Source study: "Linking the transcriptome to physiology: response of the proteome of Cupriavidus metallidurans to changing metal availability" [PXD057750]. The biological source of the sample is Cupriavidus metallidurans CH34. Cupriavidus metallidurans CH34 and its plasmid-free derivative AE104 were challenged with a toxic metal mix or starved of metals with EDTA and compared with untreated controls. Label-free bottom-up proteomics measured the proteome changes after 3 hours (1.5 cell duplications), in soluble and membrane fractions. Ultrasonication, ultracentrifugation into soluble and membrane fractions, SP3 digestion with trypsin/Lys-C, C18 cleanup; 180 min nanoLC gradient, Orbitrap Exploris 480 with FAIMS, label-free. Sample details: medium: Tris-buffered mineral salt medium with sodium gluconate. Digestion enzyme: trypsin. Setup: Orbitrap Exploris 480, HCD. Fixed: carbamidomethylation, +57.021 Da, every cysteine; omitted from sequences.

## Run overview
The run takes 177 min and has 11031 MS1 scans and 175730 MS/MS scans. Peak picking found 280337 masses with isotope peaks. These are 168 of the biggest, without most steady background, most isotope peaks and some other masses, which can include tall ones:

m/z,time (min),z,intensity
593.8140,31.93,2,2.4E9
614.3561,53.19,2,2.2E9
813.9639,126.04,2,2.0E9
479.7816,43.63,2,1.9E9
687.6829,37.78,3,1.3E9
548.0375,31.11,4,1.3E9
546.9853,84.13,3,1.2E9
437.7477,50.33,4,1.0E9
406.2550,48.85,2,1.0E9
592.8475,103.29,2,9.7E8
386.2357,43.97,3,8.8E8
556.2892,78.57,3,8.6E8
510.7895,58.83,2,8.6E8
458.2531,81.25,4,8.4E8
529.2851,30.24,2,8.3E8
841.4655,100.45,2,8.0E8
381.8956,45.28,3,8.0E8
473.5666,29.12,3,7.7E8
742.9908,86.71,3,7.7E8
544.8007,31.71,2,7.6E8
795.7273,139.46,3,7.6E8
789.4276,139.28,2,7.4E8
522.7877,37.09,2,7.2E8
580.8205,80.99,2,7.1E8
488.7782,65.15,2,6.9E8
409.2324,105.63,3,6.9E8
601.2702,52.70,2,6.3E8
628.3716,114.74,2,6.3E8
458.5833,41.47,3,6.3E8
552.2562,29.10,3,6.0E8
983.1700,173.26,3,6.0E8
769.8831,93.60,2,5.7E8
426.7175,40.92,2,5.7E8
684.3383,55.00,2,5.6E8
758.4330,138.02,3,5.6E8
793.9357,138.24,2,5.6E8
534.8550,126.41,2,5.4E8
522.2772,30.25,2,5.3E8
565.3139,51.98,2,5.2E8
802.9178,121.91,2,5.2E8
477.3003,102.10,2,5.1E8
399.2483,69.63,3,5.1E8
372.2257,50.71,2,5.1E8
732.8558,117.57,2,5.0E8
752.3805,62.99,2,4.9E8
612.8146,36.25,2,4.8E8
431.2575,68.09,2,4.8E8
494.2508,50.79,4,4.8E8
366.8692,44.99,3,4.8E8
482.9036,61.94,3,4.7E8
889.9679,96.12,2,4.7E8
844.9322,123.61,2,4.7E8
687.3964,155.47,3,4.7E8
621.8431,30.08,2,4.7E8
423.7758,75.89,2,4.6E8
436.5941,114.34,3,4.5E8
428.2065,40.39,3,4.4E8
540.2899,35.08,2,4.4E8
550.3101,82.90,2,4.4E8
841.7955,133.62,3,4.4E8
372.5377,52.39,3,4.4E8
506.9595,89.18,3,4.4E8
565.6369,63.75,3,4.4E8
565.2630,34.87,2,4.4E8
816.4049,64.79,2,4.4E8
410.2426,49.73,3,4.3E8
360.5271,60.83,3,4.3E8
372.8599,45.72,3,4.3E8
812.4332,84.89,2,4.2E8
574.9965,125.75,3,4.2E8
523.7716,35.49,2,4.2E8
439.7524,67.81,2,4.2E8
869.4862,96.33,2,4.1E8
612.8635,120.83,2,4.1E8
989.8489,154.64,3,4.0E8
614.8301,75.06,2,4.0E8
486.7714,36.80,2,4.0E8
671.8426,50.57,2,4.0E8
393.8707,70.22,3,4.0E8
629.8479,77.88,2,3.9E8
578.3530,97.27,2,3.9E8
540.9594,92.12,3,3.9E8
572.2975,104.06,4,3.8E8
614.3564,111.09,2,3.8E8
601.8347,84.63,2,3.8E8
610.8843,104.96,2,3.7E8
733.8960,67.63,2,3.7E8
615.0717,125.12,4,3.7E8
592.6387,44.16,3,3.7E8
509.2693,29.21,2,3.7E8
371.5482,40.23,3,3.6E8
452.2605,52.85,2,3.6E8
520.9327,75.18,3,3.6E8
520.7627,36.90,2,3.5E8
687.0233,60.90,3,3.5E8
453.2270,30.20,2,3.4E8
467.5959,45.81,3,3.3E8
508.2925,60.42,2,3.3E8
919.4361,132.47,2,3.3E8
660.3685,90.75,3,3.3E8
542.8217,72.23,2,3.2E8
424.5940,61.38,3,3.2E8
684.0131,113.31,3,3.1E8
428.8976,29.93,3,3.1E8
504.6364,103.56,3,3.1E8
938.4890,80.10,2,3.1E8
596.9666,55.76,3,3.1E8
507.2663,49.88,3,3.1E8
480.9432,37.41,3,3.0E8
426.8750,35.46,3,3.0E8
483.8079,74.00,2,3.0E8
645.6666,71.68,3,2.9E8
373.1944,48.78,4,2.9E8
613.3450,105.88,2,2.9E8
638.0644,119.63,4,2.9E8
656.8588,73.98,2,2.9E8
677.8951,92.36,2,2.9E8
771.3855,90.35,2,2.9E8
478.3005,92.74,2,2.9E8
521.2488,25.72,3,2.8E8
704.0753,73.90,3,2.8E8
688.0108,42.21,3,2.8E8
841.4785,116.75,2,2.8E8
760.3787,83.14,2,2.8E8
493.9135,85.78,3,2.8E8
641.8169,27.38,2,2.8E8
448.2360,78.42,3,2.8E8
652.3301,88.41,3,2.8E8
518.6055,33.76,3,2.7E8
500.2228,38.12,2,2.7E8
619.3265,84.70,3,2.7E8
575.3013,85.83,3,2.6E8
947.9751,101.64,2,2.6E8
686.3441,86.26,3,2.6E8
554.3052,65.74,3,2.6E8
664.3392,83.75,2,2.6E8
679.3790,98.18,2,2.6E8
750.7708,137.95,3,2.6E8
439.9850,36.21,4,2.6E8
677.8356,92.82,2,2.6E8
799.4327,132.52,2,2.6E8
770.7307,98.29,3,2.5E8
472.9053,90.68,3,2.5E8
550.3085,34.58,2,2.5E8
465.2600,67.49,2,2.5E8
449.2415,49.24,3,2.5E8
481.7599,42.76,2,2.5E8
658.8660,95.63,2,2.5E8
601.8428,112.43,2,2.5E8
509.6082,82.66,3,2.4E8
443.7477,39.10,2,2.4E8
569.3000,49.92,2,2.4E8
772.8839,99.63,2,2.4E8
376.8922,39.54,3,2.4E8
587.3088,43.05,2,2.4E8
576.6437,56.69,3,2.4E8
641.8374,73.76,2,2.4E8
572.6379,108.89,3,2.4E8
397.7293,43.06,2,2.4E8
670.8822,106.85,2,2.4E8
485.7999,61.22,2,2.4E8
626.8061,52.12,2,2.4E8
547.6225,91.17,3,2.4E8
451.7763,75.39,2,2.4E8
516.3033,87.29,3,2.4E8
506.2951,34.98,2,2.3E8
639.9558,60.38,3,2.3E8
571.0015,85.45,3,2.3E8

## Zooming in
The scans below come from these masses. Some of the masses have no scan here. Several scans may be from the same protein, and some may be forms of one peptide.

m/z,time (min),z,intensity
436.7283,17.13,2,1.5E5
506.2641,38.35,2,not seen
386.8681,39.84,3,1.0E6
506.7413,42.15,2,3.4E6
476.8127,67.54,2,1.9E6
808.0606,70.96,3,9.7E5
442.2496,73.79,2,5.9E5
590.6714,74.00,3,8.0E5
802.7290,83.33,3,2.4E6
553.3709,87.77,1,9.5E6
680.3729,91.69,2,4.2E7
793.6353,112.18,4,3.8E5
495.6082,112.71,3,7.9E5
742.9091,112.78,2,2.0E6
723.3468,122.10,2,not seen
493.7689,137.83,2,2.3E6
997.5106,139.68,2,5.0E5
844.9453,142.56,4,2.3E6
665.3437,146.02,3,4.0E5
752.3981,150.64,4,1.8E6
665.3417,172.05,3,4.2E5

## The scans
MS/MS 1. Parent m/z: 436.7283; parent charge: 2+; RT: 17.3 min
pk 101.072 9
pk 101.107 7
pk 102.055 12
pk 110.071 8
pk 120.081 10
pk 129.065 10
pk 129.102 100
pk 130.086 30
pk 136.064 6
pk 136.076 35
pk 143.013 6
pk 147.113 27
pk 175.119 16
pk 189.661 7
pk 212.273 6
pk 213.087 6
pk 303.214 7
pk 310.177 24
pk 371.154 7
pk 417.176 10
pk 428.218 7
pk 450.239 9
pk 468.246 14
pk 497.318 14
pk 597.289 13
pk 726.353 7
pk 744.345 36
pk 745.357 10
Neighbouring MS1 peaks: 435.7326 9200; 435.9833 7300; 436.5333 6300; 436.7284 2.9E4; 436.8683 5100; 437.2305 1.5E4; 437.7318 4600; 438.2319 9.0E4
Annotation:
101.11: a1
102.06: Imm-E
120.08: Imm-F
129.10: y1-H2O
130.09: y1-NH3
136.08: Imm-Y
147.11: y1
310.18: y2
428.22: p-NH3(2+)
450.24: y4-H2O
468.25: y4
597.29: y5
726.35: b6
Proposed sequence: KFEGTYK
Confidence: good
Competing matches: -
From: Small ribosomal subunit protein uS4 (rpsD, Q1LI62)

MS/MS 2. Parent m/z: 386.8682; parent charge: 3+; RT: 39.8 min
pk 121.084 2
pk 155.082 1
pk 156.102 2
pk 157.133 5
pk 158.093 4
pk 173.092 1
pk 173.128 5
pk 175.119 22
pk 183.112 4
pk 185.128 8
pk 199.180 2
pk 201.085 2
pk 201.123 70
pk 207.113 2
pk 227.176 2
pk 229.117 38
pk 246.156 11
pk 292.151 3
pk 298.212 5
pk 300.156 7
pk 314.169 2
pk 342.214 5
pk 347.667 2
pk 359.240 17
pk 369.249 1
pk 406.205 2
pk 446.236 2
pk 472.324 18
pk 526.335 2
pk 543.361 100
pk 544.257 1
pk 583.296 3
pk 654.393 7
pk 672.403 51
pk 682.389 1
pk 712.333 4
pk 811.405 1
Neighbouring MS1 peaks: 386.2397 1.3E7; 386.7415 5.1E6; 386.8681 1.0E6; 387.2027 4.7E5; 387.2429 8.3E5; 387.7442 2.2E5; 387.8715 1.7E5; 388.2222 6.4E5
Annotation:
158.09: y1-NH3
175.12: y1
207.11: a2
246.16: y2
292.15: y5(2+)
347.67: y6-H2O(2+)
406.21: y7(2+)
446.24: y4
583.30: y5
712.33: y6
811.41: y7
Proposed sequence: FSLVEHEAAR
Confidence: good
Competing matches: -
From: Ferric uptake regulator, Fur-family (Rmet_0128, Q1LS62)

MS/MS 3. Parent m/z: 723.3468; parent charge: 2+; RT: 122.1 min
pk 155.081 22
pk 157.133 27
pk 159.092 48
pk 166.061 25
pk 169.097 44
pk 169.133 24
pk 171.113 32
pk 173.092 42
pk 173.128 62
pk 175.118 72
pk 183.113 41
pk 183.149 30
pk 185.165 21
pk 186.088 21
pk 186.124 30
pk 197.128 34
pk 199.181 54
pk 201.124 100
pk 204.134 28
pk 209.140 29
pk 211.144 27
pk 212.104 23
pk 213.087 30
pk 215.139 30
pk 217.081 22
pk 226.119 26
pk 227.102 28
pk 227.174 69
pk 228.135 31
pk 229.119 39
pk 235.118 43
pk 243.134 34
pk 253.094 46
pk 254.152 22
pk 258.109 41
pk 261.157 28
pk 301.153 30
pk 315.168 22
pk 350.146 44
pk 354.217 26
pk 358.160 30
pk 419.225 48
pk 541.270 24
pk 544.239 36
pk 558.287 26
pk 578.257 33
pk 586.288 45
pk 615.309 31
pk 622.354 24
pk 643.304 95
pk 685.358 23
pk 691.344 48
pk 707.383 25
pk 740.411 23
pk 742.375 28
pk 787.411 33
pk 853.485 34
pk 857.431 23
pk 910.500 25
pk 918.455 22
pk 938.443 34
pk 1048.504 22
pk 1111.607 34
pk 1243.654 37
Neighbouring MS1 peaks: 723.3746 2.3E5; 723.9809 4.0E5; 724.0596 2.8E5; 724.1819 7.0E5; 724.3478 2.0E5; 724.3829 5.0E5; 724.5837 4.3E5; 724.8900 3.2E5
Annotation: no ion series assigned
Proposed sequence: no reliable match

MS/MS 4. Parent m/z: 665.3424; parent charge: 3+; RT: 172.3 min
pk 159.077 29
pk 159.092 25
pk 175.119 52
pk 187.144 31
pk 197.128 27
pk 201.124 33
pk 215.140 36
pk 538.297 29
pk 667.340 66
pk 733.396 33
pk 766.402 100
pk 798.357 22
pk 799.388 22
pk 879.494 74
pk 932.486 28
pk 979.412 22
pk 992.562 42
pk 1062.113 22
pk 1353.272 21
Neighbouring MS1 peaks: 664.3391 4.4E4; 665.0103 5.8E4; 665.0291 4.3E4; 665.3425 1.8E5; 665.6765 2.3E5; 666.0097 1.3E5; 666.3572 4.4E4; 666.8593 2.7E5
Annotation:
159.08: a2
175.12: y1
201.12: IS internal
538.30: y4
667.34: y5
766.40: y6
879.49: y7
992.56: y8
Proposed sequence: ADISGDINESLIVELYSR
Confidence: good
Competing matches: -
From: Small ribosomal subunit protein uS4 (rpsD, Q1LI62)

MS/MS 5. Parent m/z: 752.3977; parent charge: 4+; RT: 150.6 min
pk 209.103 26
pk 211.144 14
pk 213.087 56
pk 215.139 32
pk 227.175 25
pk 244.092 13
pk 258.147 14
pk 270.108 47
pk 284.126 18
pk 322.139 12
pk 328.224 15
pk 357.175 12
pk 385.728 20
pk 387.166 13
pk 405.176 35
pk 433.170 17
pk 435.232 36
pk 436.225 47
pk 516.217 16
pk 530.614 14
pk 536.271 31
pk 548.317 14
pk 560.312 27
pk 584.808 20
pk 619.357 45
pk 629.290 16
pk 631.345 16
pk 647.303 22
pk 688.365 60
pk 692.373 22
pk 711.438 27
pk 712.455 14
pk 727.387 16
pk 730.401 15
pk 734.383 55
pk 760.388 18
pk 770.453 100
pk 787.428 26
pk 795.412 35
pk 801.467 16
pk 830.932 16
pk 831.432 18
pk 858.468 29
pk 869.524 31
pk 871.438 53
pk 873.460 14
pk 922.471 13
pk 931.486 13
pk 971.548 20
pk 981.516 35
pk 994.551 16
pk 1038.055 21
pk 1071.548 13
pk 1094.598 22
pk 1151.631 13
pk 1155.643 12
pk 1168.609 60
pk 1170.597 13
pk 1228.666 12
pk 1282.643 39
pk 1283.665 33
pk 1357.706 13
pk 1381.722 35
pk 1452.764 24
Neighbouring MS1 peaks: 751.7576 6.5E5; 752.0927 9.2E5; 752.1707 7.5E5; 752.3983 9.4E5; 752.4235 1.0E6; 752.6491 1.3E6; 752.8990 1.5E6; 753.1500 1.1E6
Annotation:
270.11: PDG internal
322.14: GYT internal
328.22: TLL internal
433.17: PDGY internal
435.23: y3
436.23: y7(2+)
530.61: y14(3+)
548.32: y4
584.81: y10(2+)
619.36: y5
647.30: PDGYTL internal
692.37: y19(3+)
734.38: y6
795.41: y14(2+)
830.93: y15(2+)
831.43: y15(2+)+i
871.44: y7
922.47: y17-NH3(2+)
981.52: y18(2+)
1038.06: y19(2+)
1071.55: y9
1094.60: y20(2+)
1168.61: y10
1282.64: y11
1381.72: y12
1452.76: y13
Proposed sequence: ATPDGYTLLLTTVAHAVNPSIHDALPYR
Confidence: firm
Competing matches: -
From: Extra-cytoplasmic solute receptor (bugT, Q1LGP5)

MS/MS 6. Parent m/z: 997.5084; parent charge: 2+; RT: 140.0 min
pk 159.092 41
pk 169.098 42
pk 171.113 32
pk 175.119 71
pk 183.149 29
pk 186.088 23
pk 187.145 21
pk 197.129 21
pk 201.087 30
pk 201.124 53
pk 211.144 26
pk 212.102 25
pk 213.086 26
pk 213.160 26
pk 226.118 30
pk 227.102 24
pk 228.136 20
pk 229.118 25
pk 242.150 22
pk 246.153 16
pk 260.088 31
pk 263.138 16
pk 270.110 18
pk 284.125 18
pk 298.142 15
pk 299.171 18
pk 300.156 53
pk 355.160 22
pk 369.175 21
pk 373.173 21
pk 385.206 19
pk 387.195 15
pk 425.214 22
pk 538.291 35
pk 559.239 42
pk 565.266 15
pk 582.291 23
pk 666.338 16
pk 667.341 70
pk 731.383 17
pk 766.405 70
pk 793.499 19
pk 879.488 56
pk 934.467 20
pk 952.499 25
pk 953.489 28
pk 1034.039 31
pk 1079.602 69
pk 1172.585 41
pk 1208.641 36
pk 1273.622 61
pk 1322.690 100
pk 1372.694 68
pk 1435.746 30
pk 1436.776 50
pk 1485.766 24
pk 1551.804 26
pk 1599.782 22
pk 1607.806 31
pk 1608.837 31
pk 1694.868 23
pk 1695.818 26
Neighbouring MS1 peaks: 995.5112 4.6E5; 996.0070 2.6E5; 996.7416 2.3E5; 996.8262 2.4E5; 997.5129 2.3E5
Same neutral mass as scan 4, in a different charge state, but 32 min earlier. Recurring here: that scan's y1, y4, y5, y6 and y7.
Annotation:
175.12: y1
260.09: SGD internal
300.16: b3
369.18: b4-H2O
373.17: DISG internal
387.20: b4
425.21: y3
538.29: y4
559.24: b6
667.34: y5
766.41: y6
879.49: y7
953.49: y17-NH3(2+)
1079.60: y9
1208.64: y10
1322.69: y11
1551.80: b15-H2O
1607.81: y14
1694.87: y15
Proposed sequence: ADISGDINESLIVELYSR
Confidence: firm
Competing matches: -
From: Small ribosomal subunit protein uS4 (rpsD, Q1LI62)

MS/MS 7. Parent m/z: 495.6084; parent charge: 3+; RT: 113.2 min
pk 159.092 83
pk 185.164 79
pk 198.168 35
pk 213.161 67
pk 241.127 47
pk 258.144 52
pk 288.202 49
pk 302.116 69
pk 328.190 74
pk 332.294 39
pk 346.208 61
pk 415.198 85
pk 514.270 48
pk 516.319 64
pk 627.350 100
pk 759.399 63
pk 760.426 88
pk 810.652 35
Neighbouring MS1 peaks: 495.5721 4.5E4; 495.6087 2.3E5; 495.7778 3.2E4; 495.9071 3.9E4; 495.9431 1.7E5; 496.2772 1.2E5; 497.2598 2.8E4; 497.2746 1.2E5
Annotation:
159.09: Imm-W
185.16: a2
213.16: b2
258.14: y2-NH3
302.12: DW internal
328.19: b3
346.21: y3
415.20: LDW internal
514.27: b4
516.32: y5
627.35: b5
759.40: y7
Proposed sequence: VLDWLVDQGLAQK
Confidence: firm
Competing matches: -
From: Ferric uptake regulator, Fur-family (Rmet_0128, Q1LS62)

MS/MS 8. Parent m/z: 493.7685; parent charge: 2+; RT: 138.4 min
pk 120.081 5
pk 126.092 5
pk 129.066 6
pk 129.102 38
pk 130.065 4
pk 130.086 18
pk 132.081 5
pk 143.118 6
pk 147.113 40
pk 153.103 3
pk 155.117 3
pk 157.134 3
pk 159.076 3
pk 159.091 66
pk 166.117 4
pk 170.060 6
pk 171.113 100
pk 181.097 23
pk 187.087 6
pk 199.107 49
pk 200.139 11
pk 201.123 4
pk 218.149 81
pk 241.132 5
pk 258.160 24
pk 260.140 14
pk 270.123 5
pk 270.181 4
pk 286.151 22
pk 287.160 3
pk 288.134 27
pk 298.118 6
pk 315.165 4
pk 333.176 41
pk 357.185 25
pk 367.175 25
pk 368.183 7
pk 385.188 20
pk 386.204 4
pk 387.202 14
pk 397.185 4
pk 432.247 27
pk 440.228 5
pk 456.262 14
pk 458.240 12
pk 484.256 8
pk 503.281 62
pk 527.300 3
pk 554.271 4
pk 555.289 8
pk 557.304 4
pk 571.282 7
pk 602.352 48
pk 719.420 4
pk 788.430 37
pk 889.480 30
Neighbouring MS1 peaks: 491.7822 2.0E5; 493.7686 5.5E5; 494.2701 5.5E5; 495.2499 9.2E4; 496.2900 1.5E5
Annotation:
129.10: y1-H2O
130.09: y1-NH3
147.11: y1
159.09: Imm-W
171.11: a2
181.10: b2-H2O
199.11: b2
200.14: y2-H2O
201.12: y2-NH3
218.15: y2
260.14: TW-CO internal
270.12: TW-H2O internal
270.18: VAV internal
288.13: TW internal
315.17: y3-H2O
333.18: y3
367.18: b3-H2O
385.19: b3
386.20: y7-NH3(2+)
387.20: TWV internal
432.25: y4
456.26: a4
458.24: TWVA internal
484.26: b4
503.28: y5
527.30: a5
555.29: b5
602.35: y6
788.43: y7
889.48: y8
Proposed sequence: PTWVAVDAK
Confidence: firm
Competing matches: -
From: Small ribosomal subunit protein uS4 (rpsD, Q1LI62)

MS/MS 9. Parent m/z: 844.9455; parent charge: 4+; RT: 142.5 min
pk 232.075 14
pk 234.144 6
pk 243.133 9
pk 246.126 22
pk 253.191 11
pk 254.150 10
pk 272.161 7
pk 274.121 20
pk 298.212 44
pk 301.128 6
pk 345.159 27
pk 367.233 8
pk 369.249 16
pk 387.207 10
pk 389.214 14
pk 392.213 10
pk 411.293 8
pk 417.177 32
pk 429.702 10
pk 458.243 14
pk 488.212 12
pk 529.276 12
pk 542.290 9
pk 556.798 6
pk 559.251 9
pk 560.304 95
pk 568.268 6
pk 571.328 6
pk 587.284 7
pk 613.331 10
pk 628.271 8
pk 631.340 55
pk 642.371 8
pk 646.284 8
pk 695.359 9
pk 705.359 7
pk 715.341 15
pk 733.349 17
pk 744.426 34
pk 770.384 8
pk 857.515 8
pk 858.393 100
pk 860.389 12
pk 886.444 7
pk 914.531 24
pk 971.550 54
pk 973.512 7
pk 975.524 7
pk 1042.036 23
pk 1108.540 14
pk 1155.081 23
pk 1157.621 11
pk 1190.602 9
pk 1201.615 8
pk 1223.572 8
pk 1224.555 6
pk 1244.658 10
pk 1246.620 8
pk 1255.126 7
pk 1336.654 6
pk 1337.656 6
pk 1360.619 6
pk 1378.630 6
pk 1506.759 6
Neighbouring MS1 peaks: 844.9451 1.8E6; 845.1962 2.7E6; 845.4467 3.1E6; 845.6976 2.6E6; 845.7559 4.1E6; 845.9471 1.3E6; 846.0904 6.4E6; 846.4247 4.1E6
Annotation:
298.21: b3
345.16: LAC internal
369.25: AILA internal
387.21: CLI internal
389.21: y3
411.29: b4
429.70: y8(2+)
458.24: ILAC internal
642.37: b6
770.38: y21(3+)
858.39: y8
886.44: y16(2+)
1042.04: y19(2+)
1108.54: y10
1155.08: y21(2+)
1190.60: y22(2+)
1223.57: y11
1246.62: y23-NH3(2+)
1255.13: y23(2+)
1336.65: y12
1337.66: y12+i
1506.76: y14
Proposed sequence: LAILACLIEAPEPLTHQAVIDHLPAEGDVDR
Confidence: good
Competing matches: -
From: Ferric uptake regulator, Fur-family (Rmet_0128, Q1LS62)
Likely co-fragmented peptide: TVAEQGFPGFDAASWGGLLAPAGTSK/3 at m/z 845.76, with y2 234.14, b3 272.16, y4 392.21, y6 560.30, y7 631.34, b7 733.35, y8 744.43, y9 857.52, y10 914.53, y11 971.55, b14 1378.63

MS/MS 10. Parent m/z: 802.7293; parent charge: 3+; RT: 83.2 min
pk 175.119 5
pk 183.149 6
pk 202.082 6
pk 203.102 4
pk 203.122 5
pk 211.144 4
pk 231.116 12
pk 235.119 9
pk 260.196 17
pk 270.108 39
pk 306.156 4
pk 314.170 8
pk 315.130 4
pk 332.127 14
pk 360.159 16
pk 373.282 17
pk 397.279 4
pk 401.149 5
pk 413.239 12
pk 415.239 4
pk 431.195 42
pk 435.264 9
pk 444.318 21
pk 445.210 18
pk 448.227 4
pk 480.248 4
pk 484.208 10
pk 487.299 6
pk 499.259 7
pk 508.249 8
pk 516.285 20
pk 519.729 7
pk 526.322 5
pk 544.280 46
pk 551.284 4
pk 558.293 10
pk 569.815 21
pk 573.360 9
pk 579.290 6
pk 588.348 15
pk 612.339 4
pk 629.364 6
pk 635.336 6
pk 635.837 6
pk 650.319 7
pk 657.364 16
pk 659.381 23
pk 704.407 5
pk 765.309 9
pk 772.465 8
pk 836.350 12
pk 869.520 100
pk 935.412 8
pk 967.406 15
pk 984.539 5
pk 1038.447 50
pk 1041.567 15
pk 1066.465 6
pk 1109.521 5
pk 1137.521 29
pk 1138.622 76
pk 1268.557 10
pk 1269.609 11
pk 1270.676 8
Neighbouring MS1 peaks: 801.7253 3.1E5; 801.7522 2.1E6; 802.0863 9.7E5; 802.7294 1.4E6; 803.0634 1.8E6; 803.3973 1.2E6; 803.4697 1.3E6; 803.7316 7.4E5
Annotation:
175.12: y1
183.15: PL-CO internal
203.10: b2
203.12: VM-CO internal
211.14: PL internal
231.12: VM internal
235.12: PH internal
270.11: PGD internal
306.16: PHA internal
401.15: MPGD internal
435.26: y8(2+)
448.23: PHAAA internal
480.25: PGDPL internal
484.21: b10(2+)
487.30: y4
508.25: b5
519.73: b11(2+)
551.28: PGDPLA internal
569.82: y11(2+)
579.29: b6
588.35: y5
635.34: y12(2+)
635.84: y12(2+)+i
650.32: b7
659.38: y6
772.47: y7
869.52: y8
967.41: b10
984.54: y9
1038.45: b11
1041.57: y10
1109.52: a12
1137.52: b12
1138.62: y11
1268.56: b13
Proposed sequence: TTPHAAASDDAVMPGDPLATAQLR
Confidence: firm
Competing matches: -
From: Ferric uptake regulator, Fur-family (Rmet_0128, Q1LS62)

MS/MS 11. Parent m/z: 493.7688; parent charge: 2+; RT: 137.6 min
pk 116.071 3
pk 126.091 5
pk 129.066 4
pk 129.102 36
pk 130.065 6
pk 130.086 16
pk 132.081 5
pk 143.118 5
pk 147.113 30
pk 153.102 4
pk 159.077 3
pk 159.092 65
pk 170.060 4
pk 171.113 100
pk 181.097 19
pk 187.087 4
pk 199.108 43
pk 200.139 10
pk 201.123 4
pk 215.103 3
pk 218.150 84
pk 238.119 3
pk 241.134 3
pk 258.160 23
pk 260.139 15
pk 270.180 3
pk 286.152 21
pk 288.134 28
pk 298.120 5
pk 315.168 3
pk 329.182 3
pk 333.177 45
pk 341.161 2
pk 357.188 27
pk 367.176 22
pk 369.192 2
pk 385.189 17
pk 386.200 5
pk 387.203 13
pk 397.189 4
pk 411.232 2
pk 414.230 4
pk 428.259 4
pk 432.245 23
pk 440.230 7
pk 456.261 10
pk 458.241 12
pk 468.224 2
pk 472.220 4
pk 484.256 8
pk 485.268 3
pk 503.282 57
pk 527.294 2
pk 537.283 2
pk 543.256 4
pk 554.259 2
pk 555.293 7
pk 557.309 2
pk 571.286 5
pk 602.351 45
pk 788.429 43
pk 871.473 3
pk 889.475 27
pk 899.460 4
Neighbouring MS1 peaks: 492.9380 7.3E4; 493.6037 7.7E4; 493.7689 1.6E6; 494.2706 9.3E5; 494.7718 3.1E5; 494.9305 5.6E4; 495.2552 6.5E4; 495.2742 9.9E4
Same precursor as scan 8. The peaks in common include scan 8's y1, y2, y3, y4, y5, y6, y7 and y8.
Annotation:
129.10: y1-H2O
130.09: y1-NH3
147.11: y1
159.09: Imm-W
171.11: a2
181.10: b2-H2O
199.11: b2
200.14: y2-H2O
201.12: y2-NH3
215.10: VD internal
218.15: y2
260.14: TW-CO internal
270.18: VAV internal
288.13: TW internal
315.17: y3-H2O
333.18: y3
367.18: b3-H2O
369.19: TWV-H2O internal
385.19: b3
387.20: TWV internal
414.23: y4-H2O
432.25: y4
456.26: a4
458.24: TWVA internal
484.26: b4
485.27: y5-H2O
503.28: y5
527.29: a5
537.28: b5-H2O
555.29: b5
602.35: y6
788.43: y7
871.47: y8-H2O
889.48: y8
Proposed sequence: PTWVAVDAK
Confidence: firm
Competing matches: -
From: Small ribosomal subunit protein uS4 (rpsD, Q1LI62)

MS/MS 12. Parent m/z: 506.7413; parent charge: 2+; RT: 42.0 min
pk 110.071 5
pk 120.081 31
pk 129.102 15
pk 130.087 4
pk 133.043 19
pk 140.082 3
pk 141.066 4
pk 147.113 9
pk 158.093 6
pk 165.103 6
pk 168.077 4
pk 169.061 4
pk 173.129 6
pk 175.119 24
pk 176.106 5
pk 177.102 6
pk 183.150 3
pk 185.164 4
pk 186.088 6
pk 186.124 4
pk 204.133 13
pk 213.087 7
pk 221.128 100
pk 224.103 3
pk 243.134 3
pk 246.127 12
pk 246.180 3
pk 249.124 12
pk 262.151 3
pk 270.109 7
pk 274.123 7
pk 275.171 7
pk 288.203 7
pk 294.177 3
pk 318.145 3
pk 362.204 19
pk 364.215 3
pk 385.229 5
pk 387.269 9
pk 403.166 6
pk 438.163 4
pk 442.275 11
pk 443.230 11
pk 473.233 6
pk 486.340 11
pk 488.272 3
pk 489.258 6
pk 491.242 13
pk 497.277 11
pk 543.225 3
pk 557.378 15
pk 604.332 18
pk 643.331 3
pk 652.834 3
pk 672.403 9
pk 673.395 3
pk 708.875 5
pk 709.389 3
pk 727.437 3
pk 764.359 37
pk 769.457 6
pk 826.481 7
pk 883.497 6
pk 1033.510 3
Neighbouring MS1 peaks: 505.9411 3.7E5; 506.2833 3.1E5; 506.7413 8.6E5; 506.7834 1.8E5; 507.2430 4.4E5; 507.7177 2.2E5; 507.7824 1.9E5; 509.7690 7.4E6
Annotation:
120.08: Imm-F
129.10: y1-H2O
130.09: y1-NH3
133.04: Imm-C(cam)
147.11: y1
186.12: y2-H2O
204.13: y2
221.13: a2
243.13: LE internal
246.13: y5(2+)
249.12: b2
274.12: CL internal
275.17: y3
362.20: y4
403.17: CLE internal
473.23: y5-H2O
491.24: y5
604.33: y6
764.36: y7
Proposed sequence: TFCLESAGK
Confidence: firm
Competing matches: -
From: Ferric uptake regulator, Fur-family (Rmet_0128, Q1LS62)
Likely co-fragmented peptide: QGGPDAVVLR/2 at m/z 506.28, with y1 175.12, b2 186.09, y2 288.20, y3 387.27, y4 486.34, y5 557.38, y6 672.40, y7 769.46, y8 826.48, y9 883.50

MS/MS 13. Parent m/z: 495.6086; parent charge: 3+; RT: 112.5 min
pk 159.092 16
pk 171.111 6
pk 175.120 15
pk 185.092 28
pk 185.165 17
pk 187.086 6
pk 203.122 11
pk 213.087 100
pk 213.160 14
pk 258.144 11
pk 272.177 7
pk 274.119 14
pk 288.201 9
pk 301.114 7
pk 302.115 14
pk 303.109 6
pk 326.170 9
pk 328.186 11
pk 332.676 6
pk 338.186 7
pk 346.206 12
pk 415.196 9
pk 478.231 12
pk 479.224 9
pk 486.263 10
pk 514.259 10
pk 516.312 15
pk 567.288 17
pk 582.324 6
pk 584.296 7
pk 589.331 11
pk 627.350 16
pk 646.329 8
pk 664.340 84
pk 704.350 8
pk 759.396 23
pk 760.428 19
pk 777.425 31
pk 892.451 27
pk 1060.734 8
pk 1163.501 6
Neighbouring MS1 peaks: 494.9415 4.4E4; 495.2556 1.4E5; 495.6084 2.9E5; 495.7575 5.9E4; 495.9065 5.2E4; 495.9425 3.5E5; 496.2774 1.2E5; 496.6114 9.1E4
The same precursor as scan 7. Shared peaks include that scan's b2, b3, b4, b5, y3, y5 and y7.
Annotation:
159.09: Imm-W
185.17: a2
213.16: b2
258.14: y2-NH3
301.11: DQG internal
328.19: b3
346.21: y3
415.20: LDW internal
514.26: b4
516.31: y5
627.35: b5
759.40: y7
Proposed sequence: VLDWLVDQGLAQK
Confidence: firm
Competing matches: -
From: Ferric uptake regulator, Fur-family (Rmet_0128, Q1LS62)

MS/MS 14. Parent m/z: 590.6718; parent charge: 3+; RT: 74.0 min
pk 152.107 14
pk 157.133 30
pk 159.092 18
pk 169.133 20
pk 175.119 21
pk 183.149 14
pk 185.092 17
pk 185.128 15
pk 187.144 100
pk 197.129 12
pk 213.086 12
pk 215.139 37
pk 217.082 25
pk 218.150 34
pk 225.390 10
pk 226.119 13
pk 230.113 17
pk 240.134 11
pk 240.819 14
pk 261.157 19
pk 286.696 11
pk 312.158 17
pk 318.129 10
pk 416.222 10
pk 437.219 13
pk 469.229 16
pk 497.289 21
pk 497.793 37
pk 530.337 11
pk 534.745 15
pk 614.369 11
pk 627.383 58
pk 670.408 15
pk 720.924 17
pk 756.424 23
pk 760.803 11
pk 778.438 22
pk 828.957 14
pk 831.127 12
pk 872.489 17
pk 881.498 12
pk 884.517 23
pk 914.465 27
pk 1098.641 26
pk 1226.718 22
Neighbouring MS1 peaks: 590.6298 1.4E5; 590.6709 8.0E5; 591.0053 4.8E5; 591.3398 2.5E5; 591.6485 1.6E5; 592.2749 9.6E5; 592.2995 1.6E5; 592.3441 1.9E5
Annotation:
157.13: AL-CO internal
185.13: AL internal
187.14: a2
197.13: b2-H2O
215.14: b2
217.08: TD internal
218.15: y2
230.11: GAT internal
312.16: b3-H2O
318.13: TDT internal
530.34: y5
627.38: y6
670.41: y13(2+)
720.92: y14(2+)
756.42: y7
778.44: y15(2+)
828.96: y16(2+)
884.52: y8
1098.64: y10
1226.72: y12
Proposed sequence: LTDTLGATLKEPALQAK
Confidence: firm
Competing matches: -
From: Extra-cytoplasmic solute receptor (bugT, Q1LGP5)

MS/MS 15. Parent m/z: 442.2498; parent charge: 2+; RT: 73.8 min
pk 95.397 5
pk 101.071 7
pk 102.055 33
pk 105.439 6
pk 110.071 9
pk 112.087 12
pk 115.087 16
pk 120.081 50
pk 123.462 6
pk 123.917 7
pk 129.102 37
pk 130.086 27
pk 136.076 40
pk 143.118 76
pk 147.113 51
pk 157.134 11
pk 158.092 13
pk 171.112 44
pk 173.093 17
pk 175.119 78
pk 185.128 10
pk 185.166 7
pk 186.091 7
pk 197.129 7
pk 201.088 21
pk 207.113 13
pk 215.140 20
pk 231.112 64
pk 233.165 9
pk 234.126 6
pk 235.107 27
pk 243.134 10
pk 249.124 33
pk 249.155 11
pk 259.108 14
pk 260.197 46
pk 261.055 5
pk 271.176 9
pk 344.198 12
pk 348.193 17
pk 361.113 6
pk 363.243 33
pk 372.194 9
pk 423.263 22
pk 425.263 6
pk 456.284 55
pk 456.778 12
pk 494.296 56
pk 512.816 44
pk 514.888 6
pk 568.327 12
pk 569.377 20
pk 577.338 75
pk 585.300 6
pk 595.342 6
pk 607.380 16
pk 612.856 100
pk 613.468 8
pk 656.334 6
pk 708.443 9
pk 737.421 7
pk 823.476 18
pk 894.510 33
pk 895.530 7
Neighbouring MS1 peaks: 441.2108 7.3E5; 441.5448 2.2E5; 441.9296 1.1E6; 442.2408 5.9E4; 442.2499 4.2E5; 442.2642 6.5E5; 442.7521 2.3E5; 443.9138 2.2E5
Annotation:
102.06: a1
120.08: Imm-F
129.10: y1-H2O
130.09: y1-NH3
136.08: Imm-Y
147.11: y1
249.12: a2
259.11: b2-H2O
260.20: y2
348.19: IAY internal
372.19: b3-H2O
423.26: y3
494.30: y4
607.38: y5
737.42: y6-NH3
Proposed sequence: EFIAYLK
Confidence: good
Competing matches: -
From: Extra-cytoplasmic solute receptor (bugT, Q1LGP5)

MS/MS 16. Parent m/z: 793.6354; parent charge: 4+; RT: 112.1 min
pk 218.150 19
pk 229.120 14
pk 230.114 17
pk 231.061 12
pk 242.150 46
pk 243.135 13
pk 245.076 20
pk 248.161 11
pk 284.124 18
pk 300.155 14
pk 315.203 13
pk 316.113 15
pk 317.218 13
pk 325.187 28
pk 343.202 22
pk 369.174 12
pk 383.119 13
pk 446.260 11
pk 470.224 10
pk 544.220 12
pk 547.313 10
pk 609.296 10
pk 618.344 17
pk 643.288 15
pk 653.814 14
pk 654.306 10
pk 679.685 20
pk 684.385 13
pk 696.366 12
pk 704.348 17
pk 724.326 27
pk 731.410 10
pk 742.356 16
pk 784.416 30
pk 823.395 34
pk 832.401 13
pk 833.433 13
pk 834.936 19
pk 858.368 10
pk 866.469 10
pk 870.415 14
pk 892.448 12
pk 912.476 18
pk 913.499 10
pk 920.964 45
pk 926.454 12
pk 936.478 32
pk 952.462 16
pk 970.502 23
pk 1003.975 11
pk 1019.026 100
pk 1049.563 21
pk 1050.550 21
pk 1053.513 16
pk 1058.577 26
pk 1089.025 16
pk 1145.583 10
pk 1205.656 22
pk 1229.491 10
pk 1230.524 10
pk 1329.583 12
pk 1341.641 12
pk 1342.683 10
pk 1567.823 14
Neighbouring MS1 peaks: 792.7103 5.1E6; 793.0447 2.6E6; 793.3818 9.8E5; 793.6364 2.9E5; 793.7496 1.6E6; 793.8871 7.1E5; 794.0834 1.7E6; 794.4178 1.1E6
Annotation:
248.16: y2
654.31: b14-H2O(2+)
704.35: b7
742.36: b16(2+)
823.40: y24(3+)
858.37: y7
952.46: y18(2+)
1341.64: y12
Proposed sequence: AHPGQVNYSSAGVGSAPHLGAELLNYMSDTK
Confidence: tentative
Competing matches: -
From: Extra-cytoplasmic solute receptor (bugT, Q1LGP5), if the peptide is right
Likely co-fragmented peptide: LGATPVGDTPQHFAQQIATEVAK/3 at m/z 793.75, with y2 218.15, b3 242.15, y3 317.22, y4 446.26, y5 547.31, y6 618.34, y11 1205.66, y14 1567.82

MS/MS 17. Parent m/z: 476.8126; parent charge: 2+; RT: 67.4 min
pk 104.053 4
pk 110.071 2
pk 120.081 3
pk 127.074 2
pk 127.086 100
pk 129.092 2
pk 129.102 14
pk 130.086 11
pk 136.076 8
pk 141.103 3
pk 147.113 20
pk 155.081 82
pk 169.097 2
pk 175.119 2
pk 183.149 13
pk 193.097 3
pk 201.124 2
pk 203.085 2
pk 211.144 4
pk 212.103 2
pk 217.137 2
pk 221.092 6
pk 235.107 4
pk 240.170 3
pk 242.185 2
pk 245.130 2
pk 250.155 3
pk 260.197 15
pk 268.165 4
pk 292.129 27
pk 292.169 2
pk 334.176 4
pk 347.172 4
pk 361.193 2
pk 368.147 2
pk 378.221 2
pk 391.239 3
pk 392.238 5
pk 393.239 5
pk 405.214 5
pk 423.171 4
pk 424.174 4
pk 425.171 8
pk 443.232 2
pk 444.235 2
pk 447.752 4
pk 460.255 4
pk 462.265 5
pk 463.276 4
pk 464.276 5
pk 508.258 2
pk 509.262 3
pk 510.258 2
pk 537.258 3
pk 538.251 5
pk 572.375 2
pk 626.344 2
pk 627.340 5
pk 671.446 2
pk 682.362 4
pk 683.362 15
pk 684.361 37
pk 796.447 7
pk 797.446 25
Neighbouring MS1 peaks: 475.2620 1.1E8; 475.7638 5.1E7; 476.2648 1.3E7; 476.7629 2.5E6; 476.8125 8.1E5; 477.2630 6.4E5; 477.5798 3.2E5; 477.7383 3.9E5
Annotation:
129.10: y1-H2O
130.09: y1-NH3
141.10: a2
147.11: y1
169.10: b2
572.38: y5
671.45: y6
Proposed sequence: APLVLVVNK
Confidence: tentative
Competing matches: -
From: Extra-cytoplasmic solute receptor (bugT, Q1LGP5), if the peptide is right

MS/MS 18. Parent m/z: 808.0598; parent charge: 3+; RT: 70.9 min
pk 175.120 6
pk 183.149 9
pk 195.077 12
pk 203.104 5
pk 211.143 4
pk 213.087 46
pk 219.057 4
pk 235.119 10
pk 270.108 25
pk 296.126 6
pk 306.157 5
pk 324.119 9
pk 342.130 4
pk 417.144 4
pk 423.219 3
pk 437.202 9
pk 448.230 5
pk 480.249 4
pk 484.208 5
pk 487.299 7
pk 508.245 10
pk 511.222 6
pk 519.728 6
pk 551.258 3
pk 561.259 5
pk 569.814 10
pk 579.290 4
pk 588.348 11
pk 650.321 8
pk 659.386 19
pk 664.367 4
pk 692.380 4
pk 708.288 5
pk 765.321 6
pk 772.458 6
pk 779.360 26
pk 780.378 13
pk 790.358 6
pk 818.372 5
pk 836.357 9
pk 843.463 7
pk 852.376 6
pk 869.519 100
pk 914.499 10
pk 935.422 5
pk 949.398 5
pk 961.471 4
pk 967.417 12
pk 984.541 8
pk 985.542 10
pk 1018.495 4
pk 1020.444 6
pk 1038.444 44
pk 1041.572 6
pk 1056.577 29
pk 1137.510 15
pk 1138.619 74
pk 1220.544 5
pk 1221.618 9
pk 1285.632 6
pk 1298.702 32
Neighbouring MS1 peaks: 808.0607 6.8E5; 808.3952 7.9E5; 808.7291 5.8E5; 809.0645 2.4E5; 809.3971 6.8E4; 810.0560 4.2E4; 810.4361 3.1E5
Compared with scan 10, this peptide measures about 15.99 Da heavier. Shared peaks include that scan's y5, y6, y7, y8, y9, y10, y11 and y11(2+).
Annotation:
175.12: y1
183.15: PL-CO internal
203.10: b2
211.14: PL internal
213.09: DP internal
235.12: PH internal
270.11: PGD internal
306.16: PHA internal
417.14: M(ox)PGD internal
448.23: PHAAA internal
484.21: b10(2+)
487.30: y4
508.25: b5
519.73: b11(2+)
569.81: y11(2+)
579.29: b6
588.35: y5
650.32: b7
659.39: y6
772.46: y7
852.38: b9
869.52: y8
949.40: b10-H2O
967.42: b10
984.54: y9
1020.44: b11-H2O
1038.44: b11
1041.57: y10
1137.51: b12
1138.62: y11
1220.54: b13-CH4SO
1285.63: y12
Proposed sequence: TTPHAAASDDAVM(ox)PGDPLATAQLR
Confidence: firm
Competing matches: -
From: Ferric uptake regulator, Fur-family (Rmet_0128, Q1LS62)

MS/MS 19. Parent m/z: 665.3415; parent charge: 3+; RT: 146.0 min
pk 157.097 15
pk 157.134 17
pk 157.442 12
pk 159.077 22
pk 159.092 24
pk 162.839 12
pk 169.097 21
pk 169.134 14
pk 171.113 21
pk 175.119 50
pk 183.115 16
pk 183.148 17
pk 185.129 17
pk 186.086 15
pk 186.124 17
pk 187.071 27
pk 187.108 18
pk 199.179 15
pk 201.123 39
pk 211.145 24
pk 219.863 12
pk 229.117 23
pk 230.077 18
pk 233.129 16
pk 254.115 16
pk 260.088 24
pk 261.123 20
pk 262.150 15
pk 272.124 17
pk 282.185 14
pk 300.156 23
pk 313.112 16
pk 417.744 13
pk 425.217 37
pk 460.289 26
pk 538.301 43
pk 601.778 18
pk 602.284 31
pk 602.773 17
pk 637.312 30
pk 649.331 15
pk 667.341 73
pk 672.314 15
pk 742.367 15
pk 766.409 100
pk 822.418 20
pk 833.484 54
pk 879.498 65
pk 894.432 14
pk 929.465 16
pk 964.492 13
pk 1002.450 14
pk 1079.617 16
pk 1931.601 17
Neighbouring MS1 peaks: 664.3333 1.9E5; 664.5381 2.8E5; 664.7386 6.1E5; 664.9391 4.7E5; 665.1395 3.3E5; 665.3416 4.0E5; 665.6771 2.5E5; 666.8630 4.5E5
Same neutral mass as scan 6, at another charge, but 6 min later. Shared peaks include scan 6's b3, y1, y3, y4, y5, y6, y7 and y9.
Annotation:
159.08: a2
175.12: y1
187.07: b2
260.09: SGD internal
262.15: y2
300.16: b3
425.22: y3
538.30: y4
649.33: y5-H2O
667.34: y5
672.31: b7
766.41: y6
879.50: y7
1002.45: b10
1079.62: y9
Proposed sequence: ADISGDINESLIVELYSR
Confidence: firm
Competing matches: -
From: Small ribosomal subunit protein uS4 (rpsD, Q1LI62)

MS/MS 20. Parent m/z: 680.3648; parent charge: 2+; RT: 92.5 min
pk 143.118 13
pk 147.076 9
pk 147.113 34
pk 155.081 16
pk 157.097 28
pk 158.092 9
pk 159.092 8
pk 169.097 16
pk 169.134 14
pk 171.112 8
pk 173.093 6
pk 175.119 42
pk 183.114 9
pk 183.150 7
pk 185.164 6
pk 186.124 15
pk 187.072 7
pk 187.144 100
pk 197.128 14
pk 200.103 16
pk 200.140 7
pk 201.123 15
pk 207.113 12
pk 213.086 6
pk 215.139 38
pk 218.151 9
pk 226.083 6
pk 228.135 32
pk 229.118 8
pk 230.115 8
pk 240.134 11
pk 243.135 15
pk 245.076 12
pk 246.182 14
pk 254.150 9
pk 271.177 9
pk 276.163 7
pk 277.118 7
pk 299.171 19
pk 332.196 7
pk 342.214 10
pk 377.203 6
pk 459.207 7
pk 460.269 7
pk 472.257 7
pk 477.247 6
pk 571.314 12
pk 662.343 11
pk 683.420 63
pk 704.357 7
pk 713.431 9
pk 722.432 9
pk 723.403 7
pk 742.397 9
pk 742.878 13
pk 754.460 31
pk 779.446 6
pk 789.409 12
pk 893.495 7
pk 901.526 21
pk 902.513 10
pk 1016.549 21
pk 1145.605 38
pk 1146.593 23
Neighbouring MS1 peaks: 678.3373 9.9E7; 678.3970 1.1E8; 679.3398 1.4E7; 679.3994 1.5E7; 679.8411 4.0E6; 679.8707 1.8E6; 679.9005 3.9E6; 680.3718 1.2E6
Annotation:
158.09: y1-NH3
175.12: y1
187.14: a2
197.13: b2-H2O
215.14: b2
254.15: PVG internal
342.21: y7(2+)
459.21: b4
683.42: y7
754.46: y8
901.53: y9
1016.55: y10
1145.61: y11
Proposed sequence: TIEDFAPVGLAAR
Confidence: good
Competing matches: -
From: Extra-cytoplasmic solute receptor (bugT, Q1LGP5)

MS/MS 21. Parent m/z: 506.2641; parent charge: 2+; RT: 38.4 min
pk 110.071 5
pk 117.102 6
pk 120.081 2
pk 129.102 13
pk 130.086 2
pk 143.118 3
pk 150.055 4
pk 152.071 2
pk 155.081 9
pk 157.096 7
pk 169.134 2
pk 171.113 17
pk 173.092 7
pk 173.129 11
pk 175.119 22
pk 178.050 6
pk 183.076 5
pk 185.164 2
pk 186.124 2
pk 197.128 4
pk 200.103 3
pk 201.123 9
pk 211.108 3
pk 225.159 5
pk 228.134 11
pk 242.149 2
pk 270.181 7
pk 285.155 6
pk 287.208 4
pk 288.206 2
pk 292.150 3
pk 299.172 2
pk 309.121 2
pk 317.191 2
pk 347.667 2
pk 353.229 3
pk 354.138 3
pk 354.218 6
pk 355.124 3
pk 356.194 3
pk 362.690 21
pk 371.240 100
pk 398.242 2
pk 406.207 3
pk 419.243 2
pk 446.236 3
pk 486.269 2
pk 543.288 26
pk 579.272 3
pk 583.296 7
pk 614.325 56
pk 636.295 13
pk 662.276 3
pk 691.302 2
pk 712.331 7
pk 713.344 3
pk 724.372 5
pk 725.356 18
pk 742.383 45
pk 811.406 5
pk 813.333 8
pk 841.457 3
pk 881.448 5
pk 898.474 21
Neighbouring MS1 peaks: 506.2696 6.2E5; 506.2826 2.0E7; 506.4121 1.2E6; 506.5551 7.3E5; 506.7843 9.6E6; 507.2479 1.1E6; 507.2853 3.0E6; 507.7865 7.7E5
Compared with scan 2, the neutral mass is about 147.07 Da lighter. Shared peaks include that scan's y1, y4, y5, y5(2+), y6, y7 and y7(2+).
Annotation:
110.07: Imm-H
173.13: a2
175.12: y1
201.12: b2
292.15: y5(2+)
317.19: y3
347.67: y6-H2O(2+)
406.21: y7(2+)
446.24: y4
583.30: y5
712.33: y6
811.41: y7
Proposed sequence: SLVEHEAAR
Confidence: good
Competing matches: -
From: Ferric uptake regulator, Fur-family (Rmet_0128, Q1LS62)

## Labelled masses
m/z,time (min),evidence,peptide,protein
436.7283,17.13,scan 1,KFEGTYK,rpsD
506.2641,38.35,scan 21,SLVEHEAAR,"Ferric uptake regulator, Fur-family (Q1LS62)"
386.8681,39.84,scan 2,FSLVEHEAAR,"Ferric uptake regulator, Fur-family (Q1LS62)"
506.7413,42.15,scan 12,TFCLESAGK,"Ferric uptake regulator, Fur-family (Q1LS62)"
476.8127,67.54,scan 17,APLVLVVNK (uncertain),"bugT, if the peptide is right"
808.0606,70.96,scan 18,TTPHAAASDDAVM(ox)PGDPLATAQLR,"Ferric uptake regulator, Fur-family (Q1LS62)"
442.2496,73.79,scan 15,EFIAYLK,bugT
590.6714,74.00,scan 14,LTDTLGATLKEPALQAK,bugT
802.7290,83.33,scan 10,TTPHAAASDDAVMPGDPLATAQLR,"Ferric uptake regulator, Fur-family (Q1LS62)"
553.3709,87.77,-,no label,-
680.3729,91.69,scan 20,TIEDFAPVGLAAR,bugT
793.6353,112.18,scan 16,AHPGQVNYSSAGVGSAPHLGAELLNYMSDTK (uncertain),"bugT, if the peptide is right"
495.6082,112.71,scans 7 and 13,VLDWLVDQGLAQK,"Ferric uptake regulator, Fur-family (Q1LS62)"
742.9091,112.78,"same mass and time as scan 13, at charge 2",VLDWLVDQGLAQK,"Ferric uptake regulator, Fur-family (Q1LS62)"
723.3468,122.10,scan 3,no label,-
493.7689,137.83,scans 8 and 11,PTWVAVDAK,rpsD
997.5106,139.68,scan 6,ADISGDINESLIVELYSR,rpsD
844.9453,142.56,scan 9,LAILACLIEAPEPLTHQAVIDHLPAEGDVDR,"Ferric uptake regulator, Fur-family (Q1LS62)"
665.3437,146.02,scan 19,ADISGDINESLIVELYSR,rpsD
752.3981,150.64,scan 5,ATPDGYTLLLTTVAHAVNPSIHDALPYR,bugT
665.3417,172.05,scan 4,ADISGDINESLIVELYSR,rpsD

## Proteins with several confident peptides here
- Scans 1, 4, 6, 8, 11 and 19: 3 peptides of Small ribosomal subunit protein uS4 (rpsD, Q1LI62). These scans cover residues 169-184 and 190-207 of its 207 residues.
- Scans 2, 7, 9, 10, 12, 13, 18 and 21: 6 peptides of Ferric uptake regulator, Fur-family (Rmet_0128, Q1LS62). These scans cover residues 4-27, 40-70, 76-88, 98-107 and 125-133 of its 169 residues.
- Scans 5, 14, 15 and 20: 4 peptides of Extra-cytoplasmic solute receptor (bugT, Q1LGP5). These scans cover residues 87-127, 145-151 and 271-287 of its 327 residues. Scans 16 and 17 may belong here too.